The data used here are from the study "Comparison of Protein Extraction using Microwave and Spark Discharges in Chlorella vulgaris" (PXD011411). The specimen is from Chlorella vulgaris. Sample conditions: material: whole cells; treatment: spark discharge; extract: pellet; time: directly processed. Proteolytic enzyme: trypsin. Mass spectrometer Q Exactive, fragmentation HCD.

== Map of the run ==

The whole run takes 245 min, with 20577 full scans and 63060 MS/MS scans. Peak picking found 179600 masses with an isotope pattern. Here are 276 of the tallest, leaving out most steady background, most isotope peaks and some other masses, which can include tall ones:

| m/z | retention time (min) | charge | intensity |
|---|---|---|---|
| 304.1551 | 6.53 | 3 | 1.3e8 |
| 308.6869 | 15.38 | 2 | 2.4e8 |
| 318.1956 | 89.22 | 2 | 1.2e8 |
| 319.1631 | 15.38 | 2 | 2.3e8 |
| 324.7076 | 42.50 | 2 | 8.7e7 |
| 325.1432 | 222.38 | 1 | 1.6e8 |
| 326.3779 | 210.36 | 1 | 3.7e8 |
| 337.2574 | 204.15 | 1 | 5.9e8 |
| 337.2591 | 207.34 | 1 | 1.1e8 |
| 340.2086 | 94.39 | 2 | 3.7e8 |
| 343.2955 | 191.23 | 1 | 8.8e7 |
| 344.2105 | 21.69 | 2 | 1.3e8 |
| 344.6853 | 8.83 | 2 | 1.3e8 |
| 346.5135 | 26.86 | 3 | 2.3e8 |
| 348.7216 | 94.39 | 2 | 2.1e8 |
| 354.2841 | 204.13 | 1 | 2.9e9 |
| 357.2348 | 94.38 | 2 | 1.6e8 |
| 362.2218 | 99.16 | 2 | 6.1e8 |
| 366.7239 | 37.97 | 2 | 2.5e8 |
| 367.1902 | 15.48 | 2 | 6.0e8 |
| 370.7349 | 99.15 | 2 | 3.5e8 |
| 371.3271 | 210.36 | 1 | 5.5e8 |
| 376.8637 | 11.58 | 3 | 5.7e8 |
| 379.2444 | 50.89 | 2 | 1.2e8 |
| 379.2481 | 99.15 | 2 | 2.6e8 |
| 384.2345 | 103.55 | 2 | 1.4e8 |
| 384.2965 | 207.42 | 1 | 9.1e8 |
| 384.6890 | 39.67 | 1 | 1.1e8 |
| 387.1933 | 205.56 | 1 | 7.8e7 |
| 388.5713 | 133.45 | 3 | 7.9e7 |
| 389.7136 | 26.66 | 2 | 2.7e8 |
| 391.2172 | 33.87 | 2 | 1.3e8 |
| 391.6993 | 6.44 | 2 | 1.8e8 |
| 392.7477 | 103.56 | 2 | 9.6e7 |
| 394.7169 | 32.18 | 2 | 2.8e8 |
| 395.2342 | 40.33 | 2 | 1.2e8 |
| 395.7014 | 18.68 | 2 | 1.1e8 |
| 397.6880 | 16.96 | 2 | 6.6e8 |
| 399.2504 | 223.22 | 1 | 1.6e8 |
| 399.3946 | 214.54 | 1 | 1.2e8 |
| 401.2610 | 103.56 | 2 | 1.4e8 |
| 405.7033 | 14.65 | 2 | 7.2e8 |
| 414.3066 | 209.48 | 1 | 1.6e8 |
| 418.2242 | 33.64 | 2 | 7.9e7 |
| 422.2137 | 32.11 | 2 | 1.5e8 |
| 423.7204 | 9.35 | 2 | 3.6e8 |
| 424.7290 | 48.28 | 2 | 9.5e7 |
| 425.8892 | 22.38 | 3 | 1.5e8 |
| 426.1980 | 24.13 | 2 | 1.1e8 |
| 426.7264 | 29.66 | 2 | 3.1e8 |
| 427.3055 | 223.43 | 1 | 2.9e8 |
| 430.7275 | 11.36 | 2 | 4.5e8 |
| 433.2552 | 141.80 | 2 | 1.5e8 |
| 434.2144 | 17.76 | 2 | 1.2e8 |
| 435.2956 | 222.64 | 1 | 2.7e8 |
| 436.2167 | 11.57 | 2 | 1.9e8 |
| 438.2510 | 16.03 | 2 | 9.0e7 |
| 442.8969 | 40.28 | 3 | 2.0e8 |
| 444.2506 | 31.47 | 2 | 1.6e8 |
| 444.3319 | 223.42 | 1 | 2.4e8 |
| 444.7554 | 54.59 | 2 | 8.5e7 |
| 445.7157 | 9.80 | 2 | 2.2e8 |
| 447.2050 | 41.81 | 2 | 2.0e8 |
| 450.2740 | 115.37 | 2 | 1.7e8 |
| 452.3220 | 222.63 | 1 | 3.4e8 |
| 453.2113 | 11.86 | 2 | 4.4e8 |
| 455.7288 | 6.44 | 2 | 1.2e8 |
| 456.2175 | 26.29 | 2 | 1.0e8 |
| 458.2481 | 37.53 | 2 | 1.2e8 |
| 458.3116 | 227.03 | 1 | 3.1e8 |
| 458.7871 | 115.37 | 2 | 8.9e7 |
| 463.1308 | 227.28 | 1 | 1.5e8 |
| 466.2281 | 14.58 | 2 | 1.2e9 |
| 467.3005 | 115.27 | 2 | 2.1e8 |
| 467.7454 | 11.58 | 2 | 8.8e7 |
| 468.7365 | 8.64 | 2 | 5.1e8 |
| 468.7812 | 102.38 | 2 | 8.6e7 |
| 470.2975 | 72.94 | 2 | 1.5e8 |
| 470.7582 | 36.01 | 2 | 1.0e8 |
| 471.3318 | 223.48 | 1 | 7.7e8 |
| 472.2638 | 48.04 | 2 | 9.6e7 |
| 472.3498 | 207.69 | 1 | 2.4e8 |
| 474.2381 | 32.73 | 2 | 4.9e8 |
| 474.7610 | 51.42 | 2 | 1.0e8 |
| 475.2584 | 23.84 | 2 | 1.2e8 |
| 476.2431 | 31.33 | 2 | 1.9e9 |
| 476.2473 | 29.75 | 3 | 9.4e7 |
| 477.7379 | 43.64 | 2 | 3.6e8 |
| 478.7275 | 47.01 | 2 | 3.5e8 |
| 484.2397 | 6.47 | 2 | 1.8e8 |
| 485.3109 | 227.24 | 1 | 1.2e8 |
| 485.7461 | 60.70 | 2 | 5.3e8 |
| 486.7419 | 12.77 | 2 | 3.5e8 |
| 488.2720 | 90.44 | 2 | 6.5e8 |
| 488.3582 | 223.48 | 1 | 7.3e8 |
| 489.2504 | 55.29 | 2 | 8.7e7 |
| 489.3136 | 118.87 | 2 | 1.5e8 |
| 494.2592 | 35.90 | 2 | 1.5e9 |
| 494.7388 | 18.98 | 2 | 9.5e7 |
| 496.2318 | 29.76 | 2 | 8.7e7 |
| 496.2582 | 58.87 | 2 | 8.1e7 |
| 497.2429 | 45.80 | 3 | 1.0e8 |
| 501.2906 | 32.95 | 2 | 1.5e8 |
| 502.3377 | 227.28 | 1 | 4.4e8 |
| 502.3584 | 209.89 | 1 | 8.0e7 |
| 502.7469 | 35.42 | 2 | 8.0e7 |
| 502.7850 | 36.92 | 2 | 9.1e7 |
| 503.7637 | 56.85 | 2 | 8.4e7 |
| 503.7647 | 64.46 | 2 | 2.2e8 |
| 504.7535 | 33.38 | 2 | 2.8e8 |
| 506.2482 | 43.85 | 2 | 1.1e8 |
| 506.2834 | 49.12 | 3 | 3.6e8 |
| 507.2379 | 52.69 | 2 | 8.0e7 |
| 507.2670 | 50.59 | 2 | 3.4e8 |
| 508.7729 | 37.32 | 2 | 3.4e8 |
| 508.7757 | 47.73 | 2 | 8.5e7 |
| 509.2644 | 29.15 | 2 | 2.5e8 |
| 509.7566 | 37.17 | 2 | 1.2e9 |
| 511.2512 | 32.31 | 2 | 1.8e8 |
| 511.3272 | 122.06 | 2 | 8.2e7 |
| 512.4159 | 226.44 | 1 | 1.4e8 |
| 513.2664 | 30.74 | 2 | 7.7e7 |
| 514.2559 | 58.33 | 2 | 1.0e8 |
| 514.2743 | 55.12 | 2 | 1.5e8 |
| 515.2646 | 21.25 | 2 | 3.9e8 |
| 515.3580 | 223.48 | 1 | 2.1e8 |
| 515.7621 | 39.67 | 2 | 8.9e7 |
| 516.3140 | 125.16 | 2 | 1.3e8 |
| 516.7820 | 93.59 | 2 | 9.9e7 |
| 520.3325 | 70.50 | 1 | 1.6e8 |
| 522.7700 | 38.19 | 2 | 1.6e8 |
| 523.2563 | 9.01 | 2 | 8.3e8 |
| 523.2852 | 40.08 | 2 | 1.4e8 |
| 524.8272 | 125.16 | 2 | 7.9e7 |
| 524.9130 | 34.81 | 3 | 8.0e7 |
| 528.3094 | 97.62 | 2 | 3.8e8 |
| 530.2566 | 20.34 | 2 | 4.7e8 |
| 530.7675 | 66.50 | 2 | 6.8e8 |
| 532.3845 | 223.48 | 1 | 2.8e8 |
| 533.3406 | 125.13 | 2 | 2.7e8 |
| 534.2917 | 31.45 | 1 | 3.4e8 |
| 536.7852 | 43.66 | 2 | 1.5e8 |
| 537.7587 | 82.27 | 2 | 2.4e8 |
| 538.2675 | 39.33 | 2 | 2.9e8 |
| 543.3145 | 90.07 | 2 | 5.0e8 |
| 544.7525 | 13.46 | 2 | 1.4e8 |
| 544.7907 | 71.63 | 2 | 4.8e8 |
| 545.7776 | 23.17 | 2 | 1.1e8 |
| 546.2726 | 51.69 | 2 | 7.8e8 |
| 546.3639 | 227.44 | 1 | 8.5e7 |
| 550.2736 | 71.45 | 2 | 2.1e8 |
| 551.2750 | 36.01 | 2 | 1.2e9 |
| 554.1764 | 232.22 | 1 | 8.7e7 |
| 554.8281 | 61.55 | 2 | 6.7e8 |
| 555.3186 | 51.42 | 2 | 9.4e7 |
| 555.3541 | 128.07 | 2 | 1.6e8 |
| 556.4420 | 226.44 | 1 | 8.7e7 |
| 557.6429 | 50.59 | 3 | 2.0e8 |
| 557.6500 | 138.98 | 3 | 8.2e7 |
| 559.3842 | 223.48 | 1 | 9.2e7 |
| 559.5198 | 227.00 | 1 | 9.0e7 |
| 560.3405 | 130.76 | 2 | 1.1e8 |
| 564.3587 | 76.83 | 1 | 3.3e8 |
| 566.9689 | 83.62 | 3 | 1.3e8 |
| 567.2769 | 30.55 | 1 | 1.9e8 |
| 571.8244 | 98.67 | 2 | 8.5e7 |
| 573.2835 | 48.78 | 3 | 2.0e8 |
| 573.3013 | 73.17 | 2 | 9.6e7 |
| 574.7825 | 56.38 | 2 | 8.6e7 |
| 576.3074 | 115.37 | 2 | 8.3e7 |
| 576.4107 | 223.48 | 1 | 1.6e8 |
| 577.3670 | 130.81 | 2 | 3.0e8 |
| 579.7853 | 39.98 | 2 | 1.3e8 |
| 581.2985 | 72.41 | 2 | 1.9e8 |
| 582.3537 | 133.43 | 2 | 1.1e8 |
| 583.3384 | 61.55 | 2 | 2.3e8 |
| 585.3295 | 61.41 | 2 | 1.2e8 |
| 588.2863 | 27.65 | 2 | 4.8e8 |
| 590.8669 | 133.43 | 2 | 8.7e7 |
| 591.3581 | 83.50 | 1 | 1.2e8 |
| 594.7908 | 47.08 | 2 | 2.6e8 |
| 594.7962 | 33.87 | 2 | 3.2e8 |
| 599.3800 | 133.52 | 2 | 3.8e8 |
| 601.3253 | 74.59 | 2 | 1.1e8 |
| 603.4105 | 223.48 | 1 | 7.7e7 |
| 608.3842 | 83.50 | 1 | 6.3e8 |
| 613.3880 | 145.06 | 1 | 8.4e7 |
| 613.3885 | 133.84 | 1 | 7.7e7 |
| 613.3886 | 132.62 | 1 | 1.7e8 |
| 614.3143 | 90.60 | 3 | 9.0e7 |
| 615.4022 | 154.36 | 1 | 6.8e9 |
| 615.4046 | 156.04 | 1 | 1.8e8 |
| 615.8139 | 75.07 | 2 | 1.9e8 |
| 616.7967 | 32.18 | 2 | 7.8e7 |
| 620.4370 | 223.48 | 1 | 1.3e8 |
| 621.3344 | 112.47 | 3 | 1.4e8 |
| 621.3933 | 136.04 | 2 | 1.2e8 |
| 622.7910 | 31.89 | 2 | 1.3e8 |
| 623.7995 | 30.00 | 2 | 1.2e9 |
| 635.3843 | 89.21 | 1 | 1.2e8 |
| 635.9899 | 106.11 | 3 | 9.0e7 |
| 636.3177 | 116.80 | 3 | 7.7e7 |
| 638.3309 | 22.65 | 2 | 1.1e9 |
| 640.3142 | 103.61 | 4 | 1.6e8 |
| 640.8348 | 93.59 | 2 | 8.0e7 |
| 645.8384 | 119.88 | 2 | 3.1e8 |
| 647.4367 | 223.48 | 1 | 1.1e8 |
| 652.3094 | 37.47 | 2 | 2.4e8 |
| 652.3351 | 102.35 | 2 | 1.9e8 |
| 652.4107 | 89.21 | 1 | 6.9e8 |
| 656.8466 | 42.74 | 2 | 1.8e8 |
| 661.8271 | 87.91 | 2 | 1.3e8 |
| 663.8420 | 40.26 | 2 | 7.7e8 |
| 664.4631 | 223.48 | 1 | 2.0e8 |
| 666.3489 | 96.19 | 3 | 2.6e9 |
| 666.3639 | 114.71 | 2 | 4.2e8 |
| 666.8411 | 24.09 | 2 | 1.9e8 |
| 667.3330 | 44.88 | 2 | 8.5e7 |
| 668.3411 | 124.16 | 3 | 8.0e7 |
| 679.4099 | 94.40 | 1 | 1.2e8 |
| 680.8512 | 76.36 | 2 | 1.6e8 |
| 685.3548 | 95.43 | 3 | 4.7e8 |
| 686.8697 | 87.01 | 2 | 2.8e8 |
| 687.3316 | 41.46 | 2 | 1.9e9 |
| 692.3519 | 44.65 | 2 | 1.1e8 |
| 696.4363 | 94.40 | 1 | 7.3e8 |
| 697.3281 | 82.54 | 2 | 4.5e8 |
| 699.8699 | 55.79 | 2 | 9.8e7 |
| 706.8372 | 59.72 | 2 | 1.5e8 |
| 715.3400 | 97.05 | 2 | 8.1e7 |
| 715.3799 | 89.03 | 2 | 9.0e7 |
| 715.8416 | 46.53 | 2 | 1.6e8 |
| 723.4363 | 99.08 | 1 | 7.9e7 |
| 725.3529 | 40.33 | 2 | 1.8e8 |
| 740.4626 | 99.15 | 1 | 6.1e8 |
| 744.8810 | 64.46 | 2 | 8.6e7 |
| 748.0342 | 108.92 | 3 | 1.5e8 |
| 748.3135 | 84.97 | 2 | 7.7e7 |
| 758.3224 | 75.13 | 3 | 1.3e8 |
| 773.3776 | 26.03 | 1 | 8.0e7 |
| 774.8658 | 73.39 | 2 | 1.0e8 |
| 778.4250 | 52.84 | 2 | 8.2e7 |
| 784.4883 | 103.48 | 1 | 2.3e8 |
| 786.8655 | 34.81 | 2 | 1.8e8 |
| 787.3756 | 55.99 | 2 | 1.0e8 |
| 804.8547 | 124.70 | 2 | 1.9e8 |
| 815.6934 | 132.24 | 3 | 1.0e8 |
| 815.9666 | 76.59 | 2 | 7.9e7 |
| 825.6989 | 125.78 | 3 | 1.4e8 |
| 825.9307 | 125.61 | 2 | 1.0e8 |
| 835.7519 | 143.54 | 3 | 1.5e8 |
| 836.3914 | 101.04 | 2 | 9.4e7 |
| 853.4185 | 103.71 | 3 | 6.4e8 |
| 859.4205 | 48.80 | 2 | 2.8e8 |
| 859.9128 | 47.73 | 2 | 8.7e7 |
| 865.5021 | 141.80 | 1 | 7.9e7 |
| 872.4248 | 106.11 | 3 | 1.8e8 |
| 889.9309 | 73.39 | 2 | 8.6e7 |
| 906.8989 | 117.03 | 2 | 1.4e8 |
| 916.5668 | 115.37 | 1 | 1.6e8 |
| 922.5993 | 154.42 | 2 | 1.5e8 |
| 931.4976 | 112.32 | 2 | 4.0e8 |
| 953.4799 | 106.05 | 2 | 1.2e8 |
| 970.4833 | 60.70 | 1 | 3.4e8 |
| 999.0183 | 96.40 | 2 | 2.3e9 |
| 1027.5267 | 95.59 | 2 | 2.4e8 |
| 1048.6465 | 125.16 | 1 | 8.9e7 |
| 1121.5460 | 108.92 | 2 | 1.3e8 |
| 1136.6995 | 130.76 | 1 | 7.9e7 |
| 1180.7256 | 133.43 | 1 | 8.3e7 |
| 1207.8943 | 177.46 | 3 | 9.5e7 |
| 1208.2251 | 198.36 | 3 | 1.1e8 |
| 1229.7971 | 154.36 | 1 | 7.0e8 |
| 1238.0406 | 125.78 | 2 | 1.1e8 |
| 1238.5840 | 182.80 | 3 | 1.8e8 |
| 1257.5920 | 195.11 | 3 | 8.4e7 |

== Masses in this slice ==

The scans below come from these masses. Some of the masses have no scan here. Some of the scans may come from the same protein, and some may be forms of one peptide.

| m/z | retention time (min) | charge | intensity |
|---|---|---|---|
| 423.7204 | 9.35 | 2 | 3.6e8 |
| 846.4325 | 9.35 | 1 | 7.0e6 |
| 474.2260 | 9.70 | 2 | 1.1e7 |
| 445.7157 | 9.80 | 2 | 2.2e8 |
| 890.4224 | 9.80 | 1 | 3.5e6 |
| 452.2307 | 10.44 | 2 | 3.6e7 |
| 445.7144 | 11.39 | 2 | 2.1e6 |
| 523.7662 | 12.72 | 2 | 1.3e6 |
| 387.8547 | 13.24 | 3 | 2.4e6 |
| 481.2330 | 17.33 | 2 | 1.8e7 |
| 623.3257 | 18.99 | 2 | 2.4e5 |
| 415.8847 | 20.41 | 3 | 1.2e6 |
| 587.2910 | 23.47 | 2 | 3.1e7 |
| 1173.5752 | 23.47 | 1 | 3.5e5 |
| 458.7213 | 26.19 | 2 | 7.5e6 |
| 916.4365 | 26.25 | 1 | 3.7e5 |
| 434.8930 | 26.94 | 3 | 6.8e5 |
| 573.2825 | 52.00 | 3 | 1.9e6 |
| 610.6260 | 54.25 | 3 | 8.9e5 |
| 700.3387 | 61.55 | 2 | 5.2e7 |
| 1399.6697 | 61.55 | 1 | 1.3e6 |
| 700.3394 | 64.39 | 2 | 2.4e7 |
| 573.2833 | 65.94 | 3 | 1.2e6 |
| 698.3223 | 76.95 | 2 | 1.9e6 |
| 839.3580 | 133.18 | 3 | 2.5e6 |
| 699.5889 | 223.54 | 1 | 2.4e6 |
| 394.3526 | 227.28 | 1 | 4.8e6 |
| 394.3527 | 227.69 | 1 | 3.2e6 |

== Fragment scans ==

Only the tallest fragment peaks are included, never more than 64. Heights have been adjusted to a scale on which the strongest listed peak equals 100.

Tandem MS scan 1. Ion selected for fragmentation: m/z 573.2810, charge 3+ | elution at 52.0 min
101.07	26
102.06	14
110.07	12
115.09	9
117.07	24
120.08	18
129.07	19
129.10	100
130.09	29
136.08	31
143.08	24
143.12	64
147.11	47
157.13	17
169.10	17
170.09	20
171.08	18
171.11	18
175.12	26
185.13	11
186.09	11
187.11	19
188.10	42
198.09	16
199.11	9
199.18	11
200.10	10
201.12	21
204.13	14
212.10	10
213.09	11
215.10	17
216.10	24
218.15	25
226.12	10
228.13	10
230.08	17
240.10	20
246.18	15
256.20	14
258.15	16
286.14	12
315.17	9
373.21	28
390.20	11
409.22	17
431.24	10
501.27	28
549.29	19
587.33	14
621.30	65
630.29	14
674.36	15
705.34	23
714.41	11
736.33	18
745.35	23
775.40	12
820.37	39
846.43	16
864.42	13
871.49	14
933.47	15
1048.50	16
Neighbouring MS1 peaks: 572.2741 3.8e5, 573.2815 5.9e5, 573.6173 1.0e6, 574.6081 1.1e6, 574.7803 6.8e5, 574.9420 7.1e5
Matched peaks:
147.11,y1+
218.15,y2+
390.20,y4+
775.40,y8+
846.43,y9+
216.10,b2+
129.10,y1-H2O+
130.09,y1-NH3+
201.12,y2-NH3+
315.17,y3-H2O+
198.09,b2-H2O+
188.10,a2+
Peptide: NTDNLADKASNALGDAK
Confidence in the match: strong, 90%
Source protein: Antifreeze protein (D9Q98_008220, A0A9D4TG85)

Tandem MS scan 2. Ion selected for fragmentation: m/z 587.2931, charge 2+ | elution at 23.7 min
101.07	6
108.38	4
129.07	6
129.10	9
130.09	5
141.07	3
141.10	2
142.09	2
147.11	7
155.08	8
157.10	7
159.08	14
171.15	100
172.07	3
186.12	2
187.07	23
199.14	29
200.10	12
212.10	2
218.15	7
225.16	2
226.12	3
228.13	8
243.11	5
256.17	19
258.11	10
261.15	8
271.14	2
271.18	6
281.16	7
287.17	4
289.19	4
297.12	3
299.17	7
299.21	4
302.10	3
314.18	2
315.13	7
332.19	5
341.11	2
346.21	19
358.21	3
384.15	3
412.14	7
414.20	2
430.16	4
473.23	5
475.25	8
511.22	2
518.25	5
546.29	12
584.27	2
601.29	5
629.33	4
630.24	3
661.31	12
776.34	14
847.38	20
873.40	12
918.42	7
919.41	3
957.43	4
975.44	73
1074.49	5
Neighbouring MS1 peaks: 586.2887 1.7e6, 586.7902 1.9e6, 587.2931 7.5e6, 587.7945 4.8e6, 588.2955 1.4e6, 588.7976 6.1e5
Matched peaks:
147.11,y1+
218.15,y2+
289.19,y3+
346.21,y4+
475.25,y5+
546.29,y6+
661.31,y7+
776.34,y8+
847.38,y9+
918.42,y10+
975.44,y11+
199.14,b2+
256.17,b3+
129.10,y1-H2O+
130.09,y1-NH3+
271.18,y3-H2O+
957.43,y11-H2O+
171.15,a2+
101.07,internal GA-CO
129.07,internal GA
157.10,internal VG
159.08,internal AD-CO
187.07,internal AD
200.10,internal GAA
228.13,internal VGA
258.11,internal AAD
299.17,internal VGAA
302.10,internal ADD
315.13,internal GAAD
Peptide: VVGAADDAEGAAK
Confidence in the match: very strong, 99%
Source protein: Antifreeze protein (D9Q98_008220, A0A9D4TG85)

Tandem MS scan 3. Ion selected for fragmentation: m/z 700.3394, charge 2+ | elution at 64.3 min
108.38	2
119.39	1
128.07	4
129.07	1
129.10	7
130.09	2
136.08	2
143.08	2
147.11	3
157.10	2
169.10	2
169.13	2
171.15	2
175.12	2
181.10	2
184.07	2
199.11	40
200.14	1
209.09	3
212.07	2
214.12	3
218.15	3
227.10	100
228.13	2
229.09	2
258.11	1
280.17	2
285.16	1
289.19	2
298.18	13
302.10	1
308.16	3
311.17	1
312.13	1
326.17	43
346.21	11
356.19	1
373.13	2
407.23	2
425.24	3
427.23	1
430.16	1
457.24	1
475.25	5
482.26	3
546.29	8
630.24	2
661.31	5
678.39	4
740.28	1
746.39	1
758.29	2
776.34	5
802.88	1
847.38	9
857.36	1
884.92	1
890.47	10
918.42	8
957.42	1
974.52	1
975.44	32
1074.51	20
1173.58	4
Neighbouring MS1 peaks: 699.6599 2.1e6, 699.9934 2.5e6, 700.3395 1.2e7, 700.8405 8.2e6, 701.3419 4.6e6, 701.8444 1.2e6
Relative to scan 2, the neutral mass is about 226.09 Da heavier. Recurring here: that scan's y4+, y5+, y6+, y7+, y8+, y9+, y10+ and y11+. Shifted by that mass: scan 2's b2+ to 425.24 (b4+ here), b3+ to 482.26 (b5+ here).
Matched peaks:
147.11,y1+
218.15,y2+
289.19,y3+
346.21,y4+
475.25,y5+
546.29,y6+
661.31,y7+
776.34,y8+
847.38,y9+
918.42,y10+
975.44,y11+
1074.51,y12+
1173.58,y13+
227.10,b2+
326.17,b3+
425.24,b4+
482.26,b5+
129.10,y1-H2O+
130.09,y1-NH3+
200.14,y2-H2O+
457.24,y5-H2O+
957.42,y11-H2O+
209.09,b2-H2O+
308.16,b3-H2O+
407.23,b4-H2O+
128.07,a1+
199.11,a2+
298.18,a3+
129.07,internal GA
143.08,internal AA
157.10,internal VG
228.13,internal VGA
258.11,internal AAD
302.10,internal ADD
373.13,internal AADD
Peptide: (+26.02)-EAVVGAADDAEGAAK
Confidence in the match: strong, 90%
Source protein: Antifreeze protein (D9Q98_008220, A0A9D4TG85)

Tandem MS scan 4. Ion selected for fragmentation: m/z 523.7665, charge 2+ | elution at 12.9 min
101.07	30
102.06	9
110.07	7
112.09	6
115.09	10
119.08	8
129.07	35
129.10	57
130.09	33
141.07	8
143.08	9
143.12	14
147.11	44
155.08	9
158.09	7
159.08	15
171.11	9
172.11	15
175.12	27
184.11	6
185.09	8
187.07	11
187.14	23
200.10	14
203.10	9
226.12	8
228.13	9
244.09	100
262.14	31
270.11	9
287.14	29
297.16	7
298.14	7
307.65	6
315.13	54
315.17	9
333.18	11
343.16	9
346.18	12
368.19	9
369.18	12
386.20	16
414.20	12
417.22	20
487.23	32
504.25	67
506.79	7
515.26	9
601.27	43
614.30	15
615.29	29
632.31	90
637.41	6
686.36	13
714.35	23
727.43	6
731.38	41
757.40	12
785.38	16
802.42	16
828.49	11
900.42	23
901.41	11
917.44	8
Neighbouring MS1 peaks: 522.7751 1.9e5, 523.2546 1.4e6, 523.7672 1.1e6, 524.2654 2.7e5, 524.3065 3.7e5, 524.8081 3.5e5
Matched peaks:
147.11,y1+
262.14,y2+
333.18,y3+
487.23,b4+
601.27,b5+
714.35,b6+
785.38,b7+
900.42,b8+
129.10,y1-H2O+
130.09,y1-NH3+
315.17,y3-H2O+
686.36,a6+
757.40,a7+
515.26,p-NH3++
343.16,internal DNL
414.20,internal DNLA
112.09,Imm-R-NH3
Peptide: RNTDNLADK
Confidence in the match: very strong, 99%
Source protein: Antifreeze protein (D9Q98_008220, A0A9D4TG85)

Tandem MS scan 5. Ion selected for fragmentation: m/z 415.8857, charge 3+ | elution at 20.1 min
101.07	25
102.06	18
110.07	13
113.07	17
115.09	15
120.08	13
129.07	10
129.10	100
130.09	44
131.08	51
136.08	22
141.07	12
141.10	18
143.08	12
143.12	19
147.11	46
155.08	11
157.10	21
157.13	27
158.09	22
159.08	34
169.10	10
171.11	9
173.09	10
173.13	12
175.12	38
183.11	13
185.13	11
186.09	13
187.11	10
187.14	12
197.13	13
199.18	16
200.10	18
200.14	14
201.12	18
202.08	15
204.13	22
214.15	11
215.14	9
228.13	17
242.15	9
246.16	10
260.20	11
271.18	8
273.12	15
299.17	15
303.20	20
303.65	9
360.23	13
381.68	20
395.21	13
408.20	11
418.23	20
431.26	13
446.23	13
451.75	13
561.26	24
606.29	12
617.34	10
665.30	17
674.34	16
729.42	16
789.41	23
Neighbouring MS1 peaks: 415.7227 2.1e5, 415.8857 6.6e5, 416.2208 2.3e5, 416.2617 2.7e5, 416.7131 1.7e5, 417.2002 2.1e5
Matched peaks:
147.11,y1+
303.20,y3+
418.23,y4+
789.41,y8+
395.21,y8++
451.75,y9++
159.08,b2+
273.12,b3+
129.10,y1-H2O+
130.09,y1-NH3+
141.07,b2-H2O+
131.08,a2+
242.15,internal ALG
299.17,internal NAL
Peptide: ASNALGDAKDGVK
Confidence in the match: very strong, 99%
Source protein: Antifreeze protein (D9Q98_008220, A0A9D4TG85)

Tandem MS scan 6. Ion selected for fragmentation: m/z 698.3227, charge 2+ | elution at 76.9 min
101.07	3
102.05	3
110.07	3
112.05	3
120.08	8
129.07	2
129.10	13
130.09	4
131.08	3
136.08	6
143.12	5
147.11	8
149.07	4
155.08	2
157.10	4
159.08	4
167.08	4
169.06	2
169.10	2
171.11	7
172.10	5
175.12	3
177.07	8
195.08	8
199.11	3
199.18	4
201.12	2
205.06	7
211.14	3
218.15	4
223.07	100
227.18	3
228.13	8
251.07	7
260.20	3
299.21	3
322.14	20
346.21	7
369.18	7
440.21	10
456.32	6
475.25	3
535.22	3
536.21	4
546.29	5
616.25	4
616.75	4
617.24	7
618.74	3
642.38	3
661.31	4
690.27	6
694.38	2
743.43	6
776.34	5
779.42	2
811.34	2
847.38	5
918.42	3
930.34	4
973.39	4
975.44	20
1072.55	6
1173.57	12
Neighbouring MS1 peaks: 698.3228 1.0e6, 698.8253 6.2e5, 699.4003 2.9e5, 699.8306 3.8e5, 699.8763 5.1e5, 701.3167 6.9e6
Compared with scan 3, the neutral mass is about 4.03 Da lighter. Recurring here: scan 3's y5+, y6+, y7+, y8+, y9+, y10+, y11+ and y13+. Moved by the same mass: scan 3's b2+ to 223.07, b3+ to 322.14.
Matched peaks:
147.11,y1+
218.15,y2+
346.21,y4+
475.25,y5+
546.29,y6+
661.31,y7+
776.34,y8+
847.38,y9+
918.42,y10+
975.44,y11+
1173.57,y13+
223.07,b2+
322.14,b3+
129.10,y1-H2O+
130.09,y1-NH3+
201.12,y2-NH3+
205.06,b2-H2O+
195.08,a2+
101.07,internal GA-CO
129.07,internal GA
143.12,internal AV-CO
157.10,internal VG
171.11,internal AV
228.13,internal VGA
102.05,Imm-E
Peptide: EAVVGAADDAEGAAK plus a sodium ion in place of a proton (+21.982 Da), site not determined
Confidence in the match: strong, 90%
Source protein: Antifreeze protein (D9Q98_008220, A0A9D4TG85)

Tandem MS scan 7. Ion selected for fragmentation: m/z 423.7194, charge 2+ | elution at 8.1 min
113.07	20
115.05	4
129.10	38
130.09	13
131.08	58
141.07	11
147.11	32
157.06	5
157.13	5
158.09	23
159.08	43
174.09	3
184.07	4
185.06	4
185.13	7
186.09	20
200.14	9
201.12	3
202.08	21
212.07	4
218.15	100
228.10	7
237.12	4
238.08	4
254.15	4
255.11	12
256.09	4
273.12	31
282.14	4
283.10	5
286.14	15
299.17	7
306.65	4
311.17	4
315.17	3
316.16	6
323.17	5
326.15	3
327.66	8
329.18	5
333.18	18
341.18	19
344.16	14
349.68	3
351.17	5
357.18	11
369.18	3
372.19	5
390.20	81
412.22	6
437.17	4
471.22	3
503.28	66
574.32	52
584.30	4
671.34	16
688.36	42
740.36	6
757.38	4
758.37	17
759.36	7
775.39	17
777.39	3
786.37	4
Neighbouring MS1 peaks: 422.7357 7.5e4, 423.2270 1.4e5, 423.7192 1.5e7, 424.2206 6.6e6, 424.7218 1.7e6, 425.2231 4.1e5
Relative to scan 5, this peptide measures about 399.21 Da lighter. The peaks in common include that scan's b2+, b3+ and y1+. Moved by the same mass: that scan's y8+ to 390.20 (y4+ here).
Matched peaks:
147.11,y1+
218.15,y2+
333.18,y3+
390.20,y4+
503.28,y5+
574.32,y6+
688.36,y7+
775.39,y8+
159.08,b2+
273.12,b3+
344.16,b4+
129.10,y1-H2O+
130.09,y1-NH3+
200.14,y2-H2O+
201.12,y2-NH3+
315.17,y3-H2O+
372.19,y4-H2O+
671.34,y7-NH3+
757.38,y8-H2O+
758.37,y8-NH3+
141.07,b2-H2O+
255.11,b3-H2O+
256.09,b3-NH3+
326.15,b4-H2O+
131.08,a2+
316.16,a4+
157.13,internal AL-CO
158.09,internal NA-CO
174.09,internal SN-CO
184.07,internal SN-H2O
185.13,internal AL
186.09,internal NA
202.08,internal SN
286.14,internal LGD
299.17,internal NAL
357.18,internal ALGD
Peptide: ASNALGDAK
Confidence in the match: very strong, 99%
Source protein: Antifreeze protein (D9Q98_008220, A0A9D4TG85)

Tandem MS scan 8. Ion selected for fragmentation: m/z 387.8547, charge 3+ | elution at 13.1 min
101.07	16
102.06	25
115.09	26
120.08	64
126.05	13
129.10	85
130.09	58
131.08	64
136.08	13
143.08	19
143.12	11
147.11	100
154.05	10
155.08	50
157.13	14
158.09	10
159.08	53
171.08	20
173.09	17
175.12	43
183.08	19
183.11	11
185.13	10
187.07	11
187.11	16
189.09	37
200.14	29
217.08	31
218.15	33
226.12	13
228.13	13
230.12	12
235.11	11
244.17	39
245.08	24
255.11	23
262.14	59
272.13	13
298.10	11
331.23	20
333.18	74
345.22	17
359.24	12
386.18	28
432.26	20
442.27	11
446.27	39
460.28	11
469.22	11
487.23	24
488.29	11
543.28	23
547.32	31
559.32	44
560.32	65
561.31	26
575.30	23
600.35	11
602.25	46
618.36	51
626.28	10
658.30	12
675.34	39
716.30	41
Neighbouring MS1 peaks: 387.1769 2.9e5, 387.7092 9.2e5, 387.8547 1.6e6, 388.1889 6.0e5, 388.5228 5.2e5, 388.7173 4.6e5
Relative to scan 4, the neutral mass is about 115.02 Da heavier. The peaks in common include that scan's y1+, y2+ and y3+. Moved by the same mass: scan 4's b4+ to 602.25 (b5+ here), b5+ to 716.30 (b6+ here).
Matched peaks:
147.11,y1+
262.14,y2+
333.18,y3+
446.27,y4+
675.34,y6+
272.13,b2+
386.18,b3+
487.23,b4+
602.25,b5+
716.30,b6+
129.10,y1-H2O+
130.09,y1-NH3+
543.28,y5-NH3+
658.30,y6-NH3+
255.11,b2-NH3+
469.22,b4-H2O+
235.11,b4-H2O++
Peptide: DRNTDNLADK
Confidence in the match: very strong, 99%
Source protein: Antifreeze protein (D9Q98_008220, A0A9D4TG85)

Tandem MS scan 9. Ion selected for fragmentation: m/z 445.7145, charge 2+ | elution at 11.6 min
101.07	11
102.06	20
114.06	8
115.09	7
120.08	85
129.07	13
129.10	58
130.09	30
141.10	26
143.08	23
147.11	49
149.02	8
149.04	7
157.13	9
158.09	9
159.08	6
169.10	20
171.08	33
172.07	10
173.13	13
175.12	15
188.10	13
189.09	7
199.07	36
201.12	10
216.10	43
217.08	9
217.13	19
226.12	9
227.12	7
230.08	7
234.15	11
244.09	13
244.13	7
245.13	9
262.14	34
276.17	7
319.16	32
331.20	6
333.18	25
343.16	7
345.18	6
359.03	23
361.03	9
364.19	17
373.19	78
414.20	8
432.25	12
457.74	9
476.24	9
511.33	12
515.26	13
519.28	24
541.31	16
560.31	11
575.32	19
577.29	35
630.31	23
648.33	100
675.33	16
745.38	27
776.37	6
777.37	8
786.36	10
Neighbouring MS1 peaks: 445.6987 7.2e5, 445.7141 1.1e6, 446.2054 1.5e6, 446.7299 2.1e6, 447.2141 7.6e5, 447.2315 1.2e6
Relative to scan 4, the neutral mass is about 156.10 Da lighter. Recurring here: that scan's y1+, y2+ and y3+.
Matched peaks:
147.11,y1+
262.14,y2+
333.18,y3+
560.31,y5+
675.33,y6+
776.37,y7+
216.10,b2+
129.10,y1-H2O+
130.09,y1-NH3+
244.13,y2-H2O+
199.07,b2-NH3+
188.10,a2+
343.16,internal DNL
414.20,internal DNLA
Peptide: NTDNLADK
Confidence in the match: very strong, 99%
Source protein: Antifreeze protein (D9Q98_008220, A0A9D4TG85)

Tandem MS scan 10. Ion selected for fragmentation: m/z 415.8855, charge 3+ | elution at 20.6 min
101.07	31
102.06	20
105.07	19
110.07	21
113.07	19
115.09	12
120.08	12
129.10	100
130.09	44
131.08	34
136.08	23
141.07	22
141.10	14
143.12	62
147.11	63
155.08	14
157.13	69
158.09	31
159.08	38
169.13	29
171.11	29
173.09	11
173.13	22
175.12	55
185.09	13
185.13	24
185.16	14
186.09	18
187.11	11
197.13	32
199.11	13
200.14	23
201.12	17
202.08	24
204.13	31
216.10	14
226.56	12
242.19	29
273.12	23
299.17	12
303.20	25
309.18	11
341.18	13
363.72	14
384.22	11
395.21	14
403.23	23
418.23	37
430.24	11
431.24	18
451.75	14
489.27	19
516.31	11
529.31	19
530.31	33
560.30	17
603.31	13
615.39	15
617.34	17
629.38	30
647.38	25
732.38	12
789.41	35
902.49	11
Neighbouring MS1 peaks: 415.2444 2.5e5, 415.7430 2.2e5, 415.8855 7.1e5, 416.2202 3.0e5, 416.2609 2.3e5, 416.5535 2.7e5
Same precursor as scan 5. The peaks in common include that scan's b2+, b3+, y1+, y3+, y4+, y8+, y8++ and y9++.
Matched peaks:
147.11,y1+
303.20,y3+
418.23,y4+
309.18,y6++
789.41,y8+
395.21,y8++
902.49,y9+
451.75,y9++
159.08,b2+
273.12,b3+
129.10,y1-H2O+
130.09,y1-NH3+
141.07,b2-H2O+
131.08,a2+
299.17,internal NAL
Peptide: ASNALGDAKDGVK
Confidence in the match: very strong, 98%
Source protein: Antifreeze protein (D9Q98_008220, A0A9D4TG85)

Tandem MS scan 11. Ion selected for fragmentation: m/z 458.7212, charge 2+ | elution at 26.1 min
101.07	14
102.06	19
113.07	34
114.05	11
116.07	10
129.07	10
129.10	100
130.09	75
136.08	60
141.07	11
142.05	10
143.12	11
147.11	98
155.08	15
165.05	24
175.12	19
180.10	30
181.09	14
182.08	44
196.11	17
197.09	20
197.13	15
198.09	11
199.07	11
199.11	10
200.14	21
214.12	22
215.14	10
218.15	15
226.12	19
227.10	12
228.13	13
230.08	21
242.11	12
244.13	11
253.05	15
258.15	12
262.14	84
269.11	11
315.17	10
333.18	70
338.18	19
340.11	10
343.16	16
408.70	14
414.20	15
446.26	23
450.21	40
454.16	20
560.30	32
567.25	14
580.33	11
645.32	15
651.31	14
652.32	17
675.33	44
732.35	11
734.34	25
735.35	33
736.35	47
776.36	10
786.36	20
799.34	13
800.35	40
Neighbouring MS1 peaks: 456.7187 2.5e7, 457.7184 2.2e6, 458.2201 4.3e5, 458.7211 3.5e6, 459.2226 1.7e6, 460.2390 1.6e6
Against scan 9, this peptide measures about 26.01 Da heavier. Shared peaks include that scan's y1+, y2+, y3+, y5+ and y6+. Shifted by that mass: scan 9's b2+ to 242.11.
Matched peaks:
147.11,y1+
262.14,y2+
333.18,y3+
446.26,y4+
560.30,y5+
675.33,y6+
141.07,b1+
242.11,b2+
129.10,y1-H2O+
130.09,y1-NH3+
244.13,y2-H2O+
315.17,y3-H2O+
340.11,b3-NH3+
454.16,b4-NH3+
113.07,a1+
214.12,a2+
450.21,p-NH3++
343.16,internal DNL
414.20,internal DNLA
Peptide: (+26.02)-NTDNLADK
Confidence in the match: strong, 85%
Source protein: Antifreeze protein (D9Q98_008220, A0A9D4TG85)

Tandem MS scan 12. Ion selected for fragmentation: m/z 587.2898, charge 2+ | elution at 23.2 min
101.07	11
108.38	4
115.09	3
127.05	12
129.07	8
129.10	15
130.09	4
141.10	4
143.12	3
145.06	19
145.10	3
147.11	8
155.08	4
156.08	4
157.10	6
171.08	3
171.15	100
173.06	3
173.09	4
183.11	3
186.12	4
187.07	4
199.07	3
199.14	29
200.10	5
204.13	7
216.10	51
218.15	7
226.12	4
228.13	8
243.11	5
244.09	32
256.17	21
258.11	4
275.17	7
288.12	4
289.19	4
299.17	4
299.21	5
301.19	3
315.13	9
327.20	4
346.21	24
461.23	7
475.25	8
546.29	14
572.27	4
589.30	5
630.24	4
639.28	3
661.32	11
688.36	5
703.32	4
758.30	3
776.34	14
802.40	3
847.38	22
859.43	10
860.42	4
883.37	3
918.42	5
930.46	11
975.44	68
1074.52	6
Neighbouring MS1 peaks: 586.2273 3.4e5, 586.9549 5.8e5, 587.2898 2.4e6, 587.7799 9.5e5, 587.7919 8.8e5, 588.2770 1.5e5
The same precursor as scan 2. The peaks in common include scan 2's y4+, y5+, y6+, y7+, y8+, y9+, y10+ and y11+.
Matched peaks:
147.11,y1+
218.15,y2+
289.19,y3+
346.21,y4+
475.25,y5+
546.29,y6+
661.32,y7+
776.34,y8+
847.38,y9+
918.42,y10+
975.44,y11+
199.14,b2+
256.17,b3+
327.20,b4+
129.10,y1-H2O+
130.09,y1-NH3+
171.15,a2+
299.21,a4+
101.07,internal GA-CO
129.07,internal GA
157.10,internal VG
187.07,internal AD
200.10,internal GAA
228.13,internal VGA
258.11,internal AAD
299.17,internal VGAA
315.13,internal GAAD
Peptide: VVGAADDAEGAAK
Confidence in the match: very strong, 99%
Source protein: Antifreeze protein (D9Q98_008220, A0A9D4TG85)

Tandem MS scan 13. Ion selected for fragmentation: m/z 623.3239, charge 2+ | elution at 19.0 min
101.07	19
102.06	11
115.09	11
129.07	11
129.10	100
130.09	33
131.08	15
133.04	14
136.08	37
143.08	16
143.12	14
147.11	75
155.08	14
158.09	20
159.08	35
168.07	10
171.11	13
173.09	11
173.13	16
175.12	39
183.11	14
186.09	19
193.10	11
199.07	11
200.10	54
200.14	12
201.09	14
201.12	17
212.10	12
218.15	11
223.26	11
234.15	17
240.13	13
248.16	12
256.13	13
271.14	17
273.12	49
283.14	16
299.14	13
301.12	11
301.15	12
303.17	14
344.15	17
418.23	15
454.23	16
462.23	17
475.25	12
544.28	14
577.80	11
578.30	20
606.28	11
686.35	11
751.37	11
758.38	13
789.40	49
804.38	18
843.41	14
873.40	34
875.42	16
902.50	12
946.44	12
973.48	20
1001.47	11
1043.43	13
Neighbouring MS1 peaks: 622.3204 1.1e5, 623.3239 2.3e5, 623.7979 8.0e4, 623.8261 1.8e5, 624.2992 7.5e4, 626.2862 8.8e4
The same neutral mass as scan 10, at another charge, but 2 min earlier. Recurring here: scan 10's b2+, b3+, y1+, y4+, y8+ and y9+.
Matched peaks:
147.11,y1+
418.23,y4+
789.40,y8+
902.50,y9+
544.28,y11++
159.08,b2+
273.12,b3+
344.15,b4+
129.10,y1-H2O+
130.09,y1-NH3+
131.08,a2+
301.15,internal KDG
Peptide: ASNALGDAKDGVK
Confidence in the match: very strong, 99%
Source protein: Antifreeze protein (D9Q98_008220, A0A9D4TG85)

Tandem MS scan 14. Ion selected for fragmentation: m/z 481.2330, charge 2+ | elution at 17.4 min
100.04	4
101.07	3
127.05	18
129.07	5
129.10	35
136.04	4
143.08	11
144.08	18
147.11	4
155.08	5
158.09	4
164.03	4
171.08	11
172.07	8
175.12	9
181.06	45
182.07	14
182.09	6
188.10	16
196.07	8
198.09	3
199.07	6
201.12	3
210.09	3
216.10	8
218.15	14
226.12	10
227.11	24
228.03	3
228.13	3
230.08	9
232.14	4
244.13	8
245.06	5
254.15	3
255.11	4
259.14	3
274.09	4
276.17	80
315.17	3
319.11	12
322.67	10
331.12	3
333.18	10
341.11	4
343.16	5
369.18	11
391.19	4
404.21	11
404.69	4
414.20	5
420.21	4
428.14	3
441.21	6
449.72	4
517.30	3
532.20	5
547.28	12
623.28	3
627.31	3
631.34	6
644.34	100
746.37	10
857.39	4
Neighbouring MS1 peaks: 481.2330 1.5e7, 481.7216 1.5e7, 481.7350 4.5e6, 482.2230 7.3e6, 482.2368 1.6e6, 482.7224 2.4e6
Compared with scan 9, this peptide measures about 71.04 Da heavier. The peaks in common include scan 9's b2+. Shifted by that mass: scan 9's y1+ to 218.15 (y2+ here), y2+ to 333.18 (y3+ here), y3+ to 404.21 (y4+ here), y5+ to 631.34 (y6+ here), y6+ to 746.37 (y7+ here).
Matched peaks:
218.15,y2+
333.18,y3+
404.21,y4+
517.30,y5+
631.34,y6+
746.37,y7+
216.10,b2+
331.12,b3+
201.12,y2-NH3+
315.17,y3-H2O+
198.09,b2-H2O+
199.07,b2-NH3+
428.14,b4-NH3+
188.10,a2+
Peptide: NTDNLADKA
Confidence in the match: strong, 90%
Source protein: Antifreeze protein (D9Q98_008220, A0A9D4TG85)

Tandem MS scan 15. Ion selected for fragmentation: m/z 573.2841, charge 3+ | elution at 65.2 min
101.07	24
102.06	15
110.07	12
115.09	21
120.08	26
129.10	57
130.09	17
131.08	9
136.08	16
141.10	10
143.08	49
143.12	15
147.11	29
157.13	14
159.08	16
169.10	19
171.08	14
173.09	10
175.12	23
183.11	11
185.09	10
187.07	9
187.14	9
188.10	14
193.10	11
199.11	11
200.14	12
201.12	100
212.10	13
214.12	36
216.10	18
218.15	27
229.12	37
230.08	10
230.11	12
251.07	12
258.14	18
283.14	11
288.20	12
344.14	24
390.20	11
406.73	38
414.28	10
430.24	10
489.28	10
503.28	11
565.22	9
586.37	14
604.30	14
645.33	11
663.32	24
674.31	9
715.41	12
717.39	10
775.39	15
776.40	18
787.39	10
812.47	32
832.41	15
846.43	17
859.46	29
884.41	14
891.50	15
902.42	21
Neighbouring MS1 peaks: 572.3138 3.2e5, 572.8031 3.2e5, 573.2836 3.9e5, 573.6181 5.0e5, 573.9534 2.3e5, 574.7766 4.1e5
Same precursor as scan 1, but 13 min later. Shared peaks include that scan's b2+, y1+, y2+, y4+, y8+ and y9+.
Matched peaks:
147.11,y1+
218.15,y2+
390.20,y4+
503.28,y5+
775.39,y8+
846.43,y9+
216.10,b2+
129.10,y1-H2O+
130.09,y1-NH3+
200.14,y2-H2O+
201.12,y2-NH3+
188.10,a2+
Peptide: NTDNLADKASNALGDAK
Confidence in the match: strong, 90%
Source protein: Antifreeze protein (D9Q98_008220, A0A9D4TG85)

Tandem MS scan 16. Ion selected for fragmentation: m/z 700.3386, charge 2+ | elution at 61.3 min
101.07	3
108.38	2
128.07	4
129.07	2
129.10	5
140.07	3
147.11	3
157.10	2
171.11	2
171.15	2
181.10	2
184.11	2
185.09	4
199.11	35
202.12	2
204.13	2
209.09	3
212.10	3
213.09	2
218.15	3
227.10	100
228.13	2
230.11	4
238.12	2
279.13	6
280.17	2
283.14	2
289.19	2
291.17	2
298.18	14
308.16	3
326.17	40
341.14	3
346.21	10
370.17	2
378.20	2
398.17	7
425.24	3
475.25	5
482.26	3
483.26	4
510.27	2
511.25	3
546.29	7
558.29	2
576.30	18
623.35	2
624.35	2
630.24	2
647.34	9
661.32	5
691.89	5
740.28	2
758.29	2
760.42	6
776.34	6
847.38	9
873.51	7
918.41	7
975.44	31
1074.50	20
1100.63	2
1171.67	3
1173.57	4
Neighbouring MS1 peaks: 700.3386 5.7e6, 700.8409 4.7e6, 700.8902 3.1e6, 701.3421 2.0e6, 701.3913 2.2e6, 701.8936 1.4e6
Same precursor as scan 3, but 3 min earlier. The peaks in common include that scan's y6+, y7+, y8+, y9+, y10+, y11+, y12+ and y13+.
Matched peaks:
147.11,y1+
218.15,y2+
289.19,y3+
346.21,y4+
475.25,y5+
546.29,y6+
661.32,y7+
776.34,y8+
847.38,y9+
918.41,y10+
975.44,y11+
1074.50,y12+
1173.57,y13+
227.10,b2+
326.17,b3+
425.24,b4+
482.26,b5+
129.10,y1-H2O+
209.09,b2-H2O+
308.16,b3-H2O+
128.07,a1+
199.11,a2+
298.18,a3+
101.07,internal GA-CO
129.07,internal GA
157.10,internal VG
171.11,internal AV
228.13,internal VGA
Peptide: (+26.02)-EAVVGAADDAEGAAK
Confidence in the match: strong, 90%
Source protein: Antifreeze protein (D9Q98_008220, A0A9D4TG85)

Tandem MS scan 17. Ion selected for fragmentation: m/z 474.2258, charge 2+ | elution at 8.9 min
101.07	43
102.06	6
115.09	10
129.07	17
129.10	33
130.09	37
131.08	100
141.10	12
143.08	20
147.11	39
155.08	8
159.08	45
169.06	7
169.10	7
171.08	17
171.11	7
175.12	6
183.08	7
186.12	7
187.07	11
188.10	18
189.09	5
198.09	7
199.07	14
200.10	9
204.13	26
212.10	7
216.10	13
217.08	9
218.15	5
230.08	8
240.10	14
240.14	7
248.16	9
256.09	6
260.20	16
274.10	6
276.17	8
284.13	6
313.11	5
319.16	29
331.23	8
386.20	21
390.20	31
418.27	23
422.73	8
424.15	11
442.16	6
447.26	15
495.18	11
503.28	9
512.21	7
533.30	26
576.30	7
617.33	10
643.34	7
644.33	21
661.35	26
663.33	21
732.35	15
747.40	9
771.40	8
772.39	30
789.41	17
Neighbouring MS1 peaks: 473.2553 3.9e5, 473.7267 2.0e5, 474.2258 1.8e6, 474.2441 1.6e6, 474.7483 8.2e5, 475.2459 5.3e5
Relative to scan 9, this peptide measures about 57.02 Da heavier. The peaks in common include that scan's b2+ and y1+. Shifted by that mass: scan 9's y2+ to 319.16, y3+ to 390.20, y5+ to 617.33, y6+ to 732.35.
Matched peaks:
147.11,y1+
319.16,y2+
390.20,y3+
503.28,y4+
617.33,y5+
732.35,y6+
216.10,b2+
129.10,y1-H2O+
130.09,y1-NH3+
198.09,b2-H2O+
199.07,b2-NH3+
313.11,b3-H2O+
188.10,a2+
Peptide: NTDNLAD(+57.02)K
Confidence in the match: moderate, 75%
Source protein: Antifreeze protein (D9Q98_008220, A0A9D4TG85), if the peptide is right

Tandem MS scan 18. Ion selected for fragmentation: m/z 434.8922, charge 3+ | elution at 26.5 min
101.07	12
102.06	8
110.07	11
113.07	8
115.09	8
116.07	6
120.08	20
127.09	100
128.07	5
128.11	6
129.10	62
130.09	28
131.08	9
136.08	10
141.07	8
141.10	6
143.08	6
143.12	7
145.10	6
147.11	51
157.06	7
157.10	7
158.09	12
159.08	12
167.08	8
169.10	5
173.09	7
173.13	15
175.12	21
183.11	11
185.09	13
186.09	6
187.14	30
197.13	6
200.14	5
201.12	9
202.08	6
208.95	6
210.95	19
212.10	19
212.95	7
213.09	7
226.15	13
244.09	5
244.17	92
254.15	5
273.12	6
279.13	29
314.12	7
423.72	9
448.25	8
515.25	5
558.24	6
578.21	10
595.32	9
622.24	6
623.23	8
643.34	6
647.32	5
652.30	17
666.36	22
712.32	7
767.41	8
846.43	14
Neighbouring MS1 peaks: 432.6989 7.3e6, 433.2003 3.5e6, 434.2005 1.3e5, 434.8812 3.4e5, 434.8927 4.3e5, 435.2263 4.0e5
Matched peaks:
147.11,y1+
846.43,y8+
423.72,y8++
159.08,b2+
273.12,b3+
129.10,y1-H2O+
130.09,y1-NH3+
141.07,b2-H2O+
131.08,a2+
Peptide: ASNALGDAKD(+57.02)GVK
Confidence in the match: very weak, 15%
Close rivals: ASNALGD(+57.02)AKDGVK - very weak, 10%; ASNALGDAK(+57.02)DGVK - very weak, 10%
Too few site-determining ions to place the modification firmly.
Source protein: Antifreeze protein (D9Q98_008220, A0A9D4TG85), if the peptide is right

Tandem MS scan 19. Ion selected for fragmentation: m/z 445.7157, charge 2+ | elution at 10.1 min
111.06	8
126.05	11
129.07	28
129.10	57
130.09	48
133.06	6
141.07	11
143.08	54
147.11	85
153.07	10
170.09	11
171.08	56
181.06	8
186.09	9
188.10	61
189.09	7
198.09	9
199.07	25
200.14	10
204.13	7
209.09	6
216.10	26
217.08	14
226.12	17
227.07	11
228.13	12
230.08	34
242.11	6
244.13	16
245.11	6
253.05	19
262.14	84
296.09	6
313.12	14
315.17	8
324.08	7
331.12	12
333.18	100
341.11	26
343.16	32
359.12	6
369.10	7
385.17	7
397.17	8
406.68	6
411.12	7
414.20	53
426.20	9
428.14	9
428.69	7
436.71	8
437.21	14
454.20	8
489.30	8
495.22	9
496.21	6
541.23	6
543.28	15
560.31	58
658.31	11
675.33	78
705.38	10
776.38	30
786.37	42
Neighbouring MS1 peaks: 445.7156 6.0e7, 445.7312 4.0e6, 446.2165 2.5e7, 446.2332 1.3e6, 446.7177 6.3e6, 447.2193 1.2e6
The same precursor as scan 9, but 2 min earlier. Shared peaks include that scan's b2+, y1+, y2+, y3+, y5+, y6+ and y7+.
Matched peaks:
147.11,y1+
262.14,y2+
333.18,y3+
560.31,y5+
675.33,y6+
776.38,y7+
216.10,b2+
331.12,b3+
129.10,y1-H2O+
130.09,y1-NH3+
244.13,y2-H2O+
245.11,y2-NH3+
315.17,y3-H2O+
543.28,y5-NH3+
658.31,y6-NH3+
198.09,b2-H2O+
199.07,b2-NH3+
313.12,b3-H2O+
428.14,b4-NH3+
541.23,b5-NH3+
188.10,a2+
436.71,p-H2O++
189.09,internal TD-CO
200.14,internal NL-CO
217.08,internal TD
228.13,internal NL
230.08,internal DN
343.16,internal DNL
414.20,internal DNLA
Peptide: NTDNLADK
Confidence in the match: very strong, 99%
Source protein: Antifreeze protein (D9Q98_008220, A0A9D4TG85)

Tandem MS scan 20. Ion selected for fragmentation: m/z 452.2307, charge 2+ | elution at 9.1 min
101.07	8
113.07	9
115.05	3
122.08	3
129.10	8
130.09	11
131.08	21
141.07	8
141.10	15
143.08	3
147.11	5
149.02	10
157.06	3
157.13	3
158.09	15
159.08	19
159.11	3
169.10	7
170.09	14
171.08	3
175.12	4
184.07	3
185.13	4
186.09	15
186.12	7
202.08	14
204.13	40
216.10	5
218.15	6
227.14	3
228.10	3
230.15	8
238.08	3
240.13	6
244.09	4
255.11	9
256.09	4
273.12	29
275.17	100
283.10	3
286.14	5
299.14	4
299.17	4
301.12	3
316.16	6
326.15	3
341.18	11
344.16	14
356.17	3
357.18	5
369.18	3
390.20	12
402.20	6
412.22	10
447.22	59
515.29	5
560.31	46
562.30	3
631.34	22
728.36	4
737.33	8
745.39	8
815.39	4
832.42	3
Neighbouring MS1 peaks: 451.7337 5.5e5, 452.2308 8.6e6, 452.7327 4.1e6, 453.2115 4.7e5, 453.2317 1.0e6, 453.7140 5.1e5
Against scan 7, the neutral mass is about 57.02 Da heavier. Shared peaks include scan 7's b2+, b3+, b4+, y1+ and y2+. Shifted by that mass: that scan's y3+ to 390.20, y4+ to 447.22, y5+ to 560.31, y6+ to 631.34, y7+ to 745.39.
Matched peaks:
147.11,y1+
218.15,y2+
390.20,y3+
447.22,y4+
560.31,y5+
631.34,y6+
745.39,y7+
832.42,y8+
159.08,b2+
273.12,b3+
344.16,b4+
129.10,y1-H2O+
130.09,y1-NH3+
728.36,y7-NH3+
815.39,y8-NH3+
141.07,b2-H2O+
255.11,b3-H2O+
256.09,b3-NH3+
326.15,b4-H2O+
131.08,a2+
316.16,a4+
157.13,internal AL-CO
158.09,internal NA-CO
184.07,internal SN-H2O
185.13,internal AL
186.09,internal NA
202.08,internal SN
216.10,internal D(+57.02)A-CO
244.09,internal D(+57.02)A
299.17,internal NAL
301.12,internal GD(+57.02)A
Peptide: ASNALGD(+57.02)AK
Confidence in the match: moderate, 70%
Source protein: Antifreeze protein (D9Q98_008220, A0A9D4TG85), if the peptide is right

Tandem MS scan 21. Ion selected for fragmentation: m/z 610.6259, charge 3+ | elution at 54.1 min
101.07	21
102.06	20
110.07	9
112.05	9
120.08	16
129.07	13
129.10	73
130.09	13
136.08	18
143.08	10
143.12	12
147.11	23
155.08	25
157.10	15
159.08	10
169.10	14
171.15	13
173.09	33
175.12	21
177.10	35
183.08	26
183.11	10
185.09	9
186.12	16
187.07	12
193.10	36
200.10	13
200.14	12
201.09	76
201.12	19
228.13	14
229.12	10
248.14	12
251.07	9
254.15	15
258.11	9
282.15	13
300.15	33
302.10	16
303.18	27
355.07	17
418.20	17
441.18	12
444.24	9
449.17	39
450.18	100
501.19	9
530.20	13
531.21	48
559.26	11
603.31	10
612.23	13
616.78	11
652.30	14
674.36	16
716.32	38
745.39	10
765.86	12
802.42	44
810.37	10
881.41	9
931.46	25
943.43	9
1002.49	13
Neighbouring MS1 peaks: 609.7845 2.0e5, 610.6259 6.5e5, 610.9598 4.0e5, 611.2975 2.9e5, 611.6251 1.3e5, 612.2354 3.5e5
Matched peaks:
175.12,y1+
303.18,y3+
418.20,y4+
603.31,y5+
674.36,y6+
745.39,y7+
802.42,y8+
931.46,y9+
1002.49,y10+
559.26,y11++
616.78,y12++
652.30,y13++
716.32,y15++
765.86,y16++
201.09,b2+
300.15,b3+
183.08,b2-H2O+
282.15,b3-H2O+
810.37,b9-H2O+
102.06,a1+
173.09,a2+
200.10,internal GAA
228.13,internal VGA
258.11,internal AAD
302.10,internal ADD
Peptide: EAVVGAADDAEGAAK(+57.02)DAGR
Confidence in the match: strong, 85%
Close rivals: EAVVGAADDAEGAAKD(+57.02)AGR - very weak, 5%
Too few site-determining ions to place the modification firmly.
Source protein: Antifreeze protein (D9Q98_008220, A0A9D4TG85)

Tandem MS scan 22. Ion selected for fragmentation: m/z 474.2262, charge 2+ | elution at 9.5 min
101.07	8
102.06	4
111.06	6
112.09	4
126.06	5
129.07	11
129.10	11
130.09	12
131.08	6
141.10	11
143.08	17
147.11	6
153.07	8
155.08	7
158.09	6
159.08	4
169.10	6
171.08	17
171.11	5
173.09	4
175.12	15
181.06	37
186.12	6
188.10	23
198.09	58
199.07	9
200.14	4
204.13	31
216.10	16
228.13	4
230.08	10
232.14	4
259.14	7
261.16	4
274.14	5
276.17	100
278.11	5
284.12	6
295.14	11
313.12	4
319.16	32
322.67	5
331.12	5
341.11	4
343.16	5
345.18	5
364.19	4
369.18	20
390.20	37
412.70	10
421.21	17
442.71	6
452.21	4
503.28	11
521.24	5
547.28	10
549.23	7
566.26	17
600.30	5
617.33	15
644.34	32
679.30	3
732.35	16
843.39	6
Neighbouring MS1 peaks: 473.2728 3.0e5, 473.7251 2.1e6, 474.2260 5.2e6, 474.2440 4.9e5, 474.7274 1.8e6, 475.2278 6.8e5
Compared with scan 19, this peptide measures about 57.02 Da heavier. Shared peaks include scan 19's b2+, b3+ and y1+. Shifted by that mass: scan 19's y2+ to 319.16, y3+ to 390.20, y5+ to 617.33, y6+ to 732.35.
Matched peaks:
147.11,y1+
319.16,y2+
390.20,y3+
503.28,y4+
617.33,y5+
732.35,y6+
216.10,b2+
331.12,b3+
129.10,y1-H2O+
130.09,y1-NH3+
600.30,y5-NH3+
198.09,b2-H2O+
199.07,b2-NH3+
313.12,b3-H2O+
188.10,a2+
343.16,internal DNL
Peptide: NTDNLAD(+57.02)K
Confidence in the match: moderate, 75%
Source protein: Antifreeze protein (D9Q98_008220, A0A9D4TG85), if the peptide is right

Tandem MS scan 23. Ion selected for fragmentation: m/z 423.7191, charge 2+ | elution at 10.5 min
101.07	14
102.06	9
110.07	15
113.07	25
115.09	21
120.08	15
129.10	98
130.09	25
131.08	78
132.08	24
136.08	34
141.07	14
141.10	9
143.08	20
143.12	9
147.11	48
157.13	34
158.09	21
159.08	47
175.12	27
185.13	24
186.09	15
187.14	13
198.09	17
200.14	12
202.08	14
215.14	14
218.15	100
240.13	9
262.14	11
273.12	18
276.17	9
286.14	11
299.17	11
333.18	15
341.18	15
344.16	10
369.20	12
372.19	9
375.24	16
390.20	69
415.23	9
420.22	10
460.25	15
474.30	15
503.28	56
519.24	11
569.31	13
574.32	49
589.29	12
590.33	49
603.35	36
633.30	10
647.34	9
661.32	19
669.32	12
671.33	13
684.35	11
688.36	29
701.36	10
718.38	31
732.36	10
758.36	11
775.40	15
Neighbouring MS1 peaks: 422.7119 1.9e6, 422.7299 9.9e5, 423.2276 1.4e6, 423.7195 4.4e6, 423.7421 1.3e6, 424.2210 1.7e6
The same precursor as scan 7, but 2 min later. The peaks in common include scan 7's y1+, y2+, y3+, y4+, y5+, y6+, y7+ and y8+.
Matched peaks:
147.11,y1+
218.15,y2+
333.18,y3+
390.20,y4+
503.28,y5+
574.32,y6+
688.36,y7+
775.40,y8+
159.08,b2+
273.12,b3+
344.16,b4+
129.10,y1-H2O+
130.09,y1-NH3+
200.14,y2-H2O+
372.19,y4-H2O+
671.33,y7-NH3+
758.36,y8-NH3+
141.07,b2-H2O+
131.08,a2+
157.13,internal AL-CO
158.09,internal NA-CO
185.13,internal AL
186.09,internal NA
202.08,internal SN
286.14,internal LGD
299.17,internal NAL
Peptide: ASNALGDAK
Confidence in the match: very strong, 99%
Source protein: Antifreeze protein (D9Q98_008220, A0A9D4TG85)

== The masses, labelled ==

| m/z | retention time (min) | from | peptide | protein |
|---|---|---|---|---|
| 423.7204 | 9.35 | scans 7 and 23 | ASNALGDAK | Antifreeze protein (A0A9D4TG85) |
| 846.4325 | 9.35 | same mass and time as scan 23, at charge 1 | ASNALGDAK | Antifreeze protein (A0A9D4TG85) |
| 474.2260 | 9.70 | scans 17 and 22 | NTDNLAD(+57.02)K (uncertain) | Antifreeze protein (A0A9D4TG85), if the peptide is right |
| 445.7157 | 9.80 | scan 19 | NTDNLADK | Antifreeze protein (A0A9D4TG85) |
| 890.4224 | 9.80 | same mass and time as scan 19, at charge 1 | NTDNLADK | Antifreeze protein (A0A9D4TG85) |
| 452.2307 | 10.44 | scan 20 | ASNALGD(+57.02)AK (uncertain) | Antifreeze protein (A0A9D4TG85), if the peptide is right |
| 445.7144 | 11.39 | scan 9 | NTDNLADK | Antifreeze protein (A0A9D4TG85) |
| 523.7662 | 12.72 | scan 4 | RNTDNLADK | Antifreeze protein (A0A9D4TG85) |
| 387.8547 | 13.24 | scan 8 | DRNTDNLADK | Antifreeze protein (A0A9D4TG85) |
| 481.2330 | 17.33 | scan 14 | NTDNLADKA | Antifreeze protein (A0A9D4TG85) |
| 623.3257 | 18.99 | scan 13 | ASNALGDAKDGVK | Antifreeze protein (A0A9D4TG85) |
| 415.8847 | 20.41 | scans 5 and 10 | ASNALGDAKDGVK | Antifreeze protein (A0A9D4TG85) |
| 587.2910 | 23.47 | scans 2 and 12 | VVGAADDAEGAAK | Antifreeze protein (A0A9D4TG85) |
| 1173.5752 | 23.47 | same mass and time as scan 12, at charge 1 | VVGAADDAEGAAK | Antifreeze protein (A0A9D4TG85) |
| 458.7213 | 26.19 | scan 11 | (+26.02)-NTDNLADK | Antifreeze protein (A0A9D4TG85) |
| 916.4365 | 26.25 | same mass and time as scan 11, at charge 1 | (+26.02)-NTDNLADK | Antifreeze protein (A0A9D4TG85) |
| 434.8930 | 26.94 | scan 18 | ASNALGDAKD(+57.02)GVK (only a guess) | Antifreeze protein (A0A9D4TG85), if the peptide is right |
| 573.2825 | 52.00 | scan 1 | NTDNLADKASNALGDAK | Antifreeze protein (A0A9D4TG85) |
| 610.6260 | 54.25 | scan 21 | EAVVGAADDAEGAAK(+57.02)DAGR (site uncertain) | Antifreeze protein (A0A9D4TG85) |
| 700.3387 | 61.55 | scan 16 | (+26.02)-EAVVGAADDAEGAAK | Antifreeze protein (A0A9D4TG85) |
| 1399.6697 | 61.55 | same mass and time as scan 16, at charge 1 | (+26.02)-EAVVGAADDAEGAAK | Antifreeze protein (A0A9D4TG85) |
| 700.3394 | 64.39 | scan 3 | (+26.02)-EAVVGAADDAEGAAK | Antifreeze protein (A0A9D4TG85) |
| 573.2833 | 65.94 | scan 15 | NTDNLADKASNALGDAK | Antifreeze protein (A0A9D4TG85) |
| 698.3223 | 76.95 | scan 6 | EAVVGAADDAEGAAK with a sodium ion in place of a proton (+21.982 Da); the site is not settled | Antifreeze protein (A0A9D4TG85) |
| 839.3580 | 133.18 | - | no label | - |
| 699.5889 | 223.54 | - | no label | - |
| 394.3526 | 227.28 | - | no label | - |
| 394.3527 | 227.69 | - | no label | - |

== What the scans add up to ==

- Scans 1, 2, 3, 4, 5, 6, 7, 8, 9, 10, 11, 12, 13, 14, 15, 16, 19, 21 and 23: 10 peptides of Antifreeze protein (D9Q98_008220, A0A9D4TG85). These scans cover residues 67-85 and 88-110 of its 179 residues. Scans 17, 18, 20 and 22 may belong here too.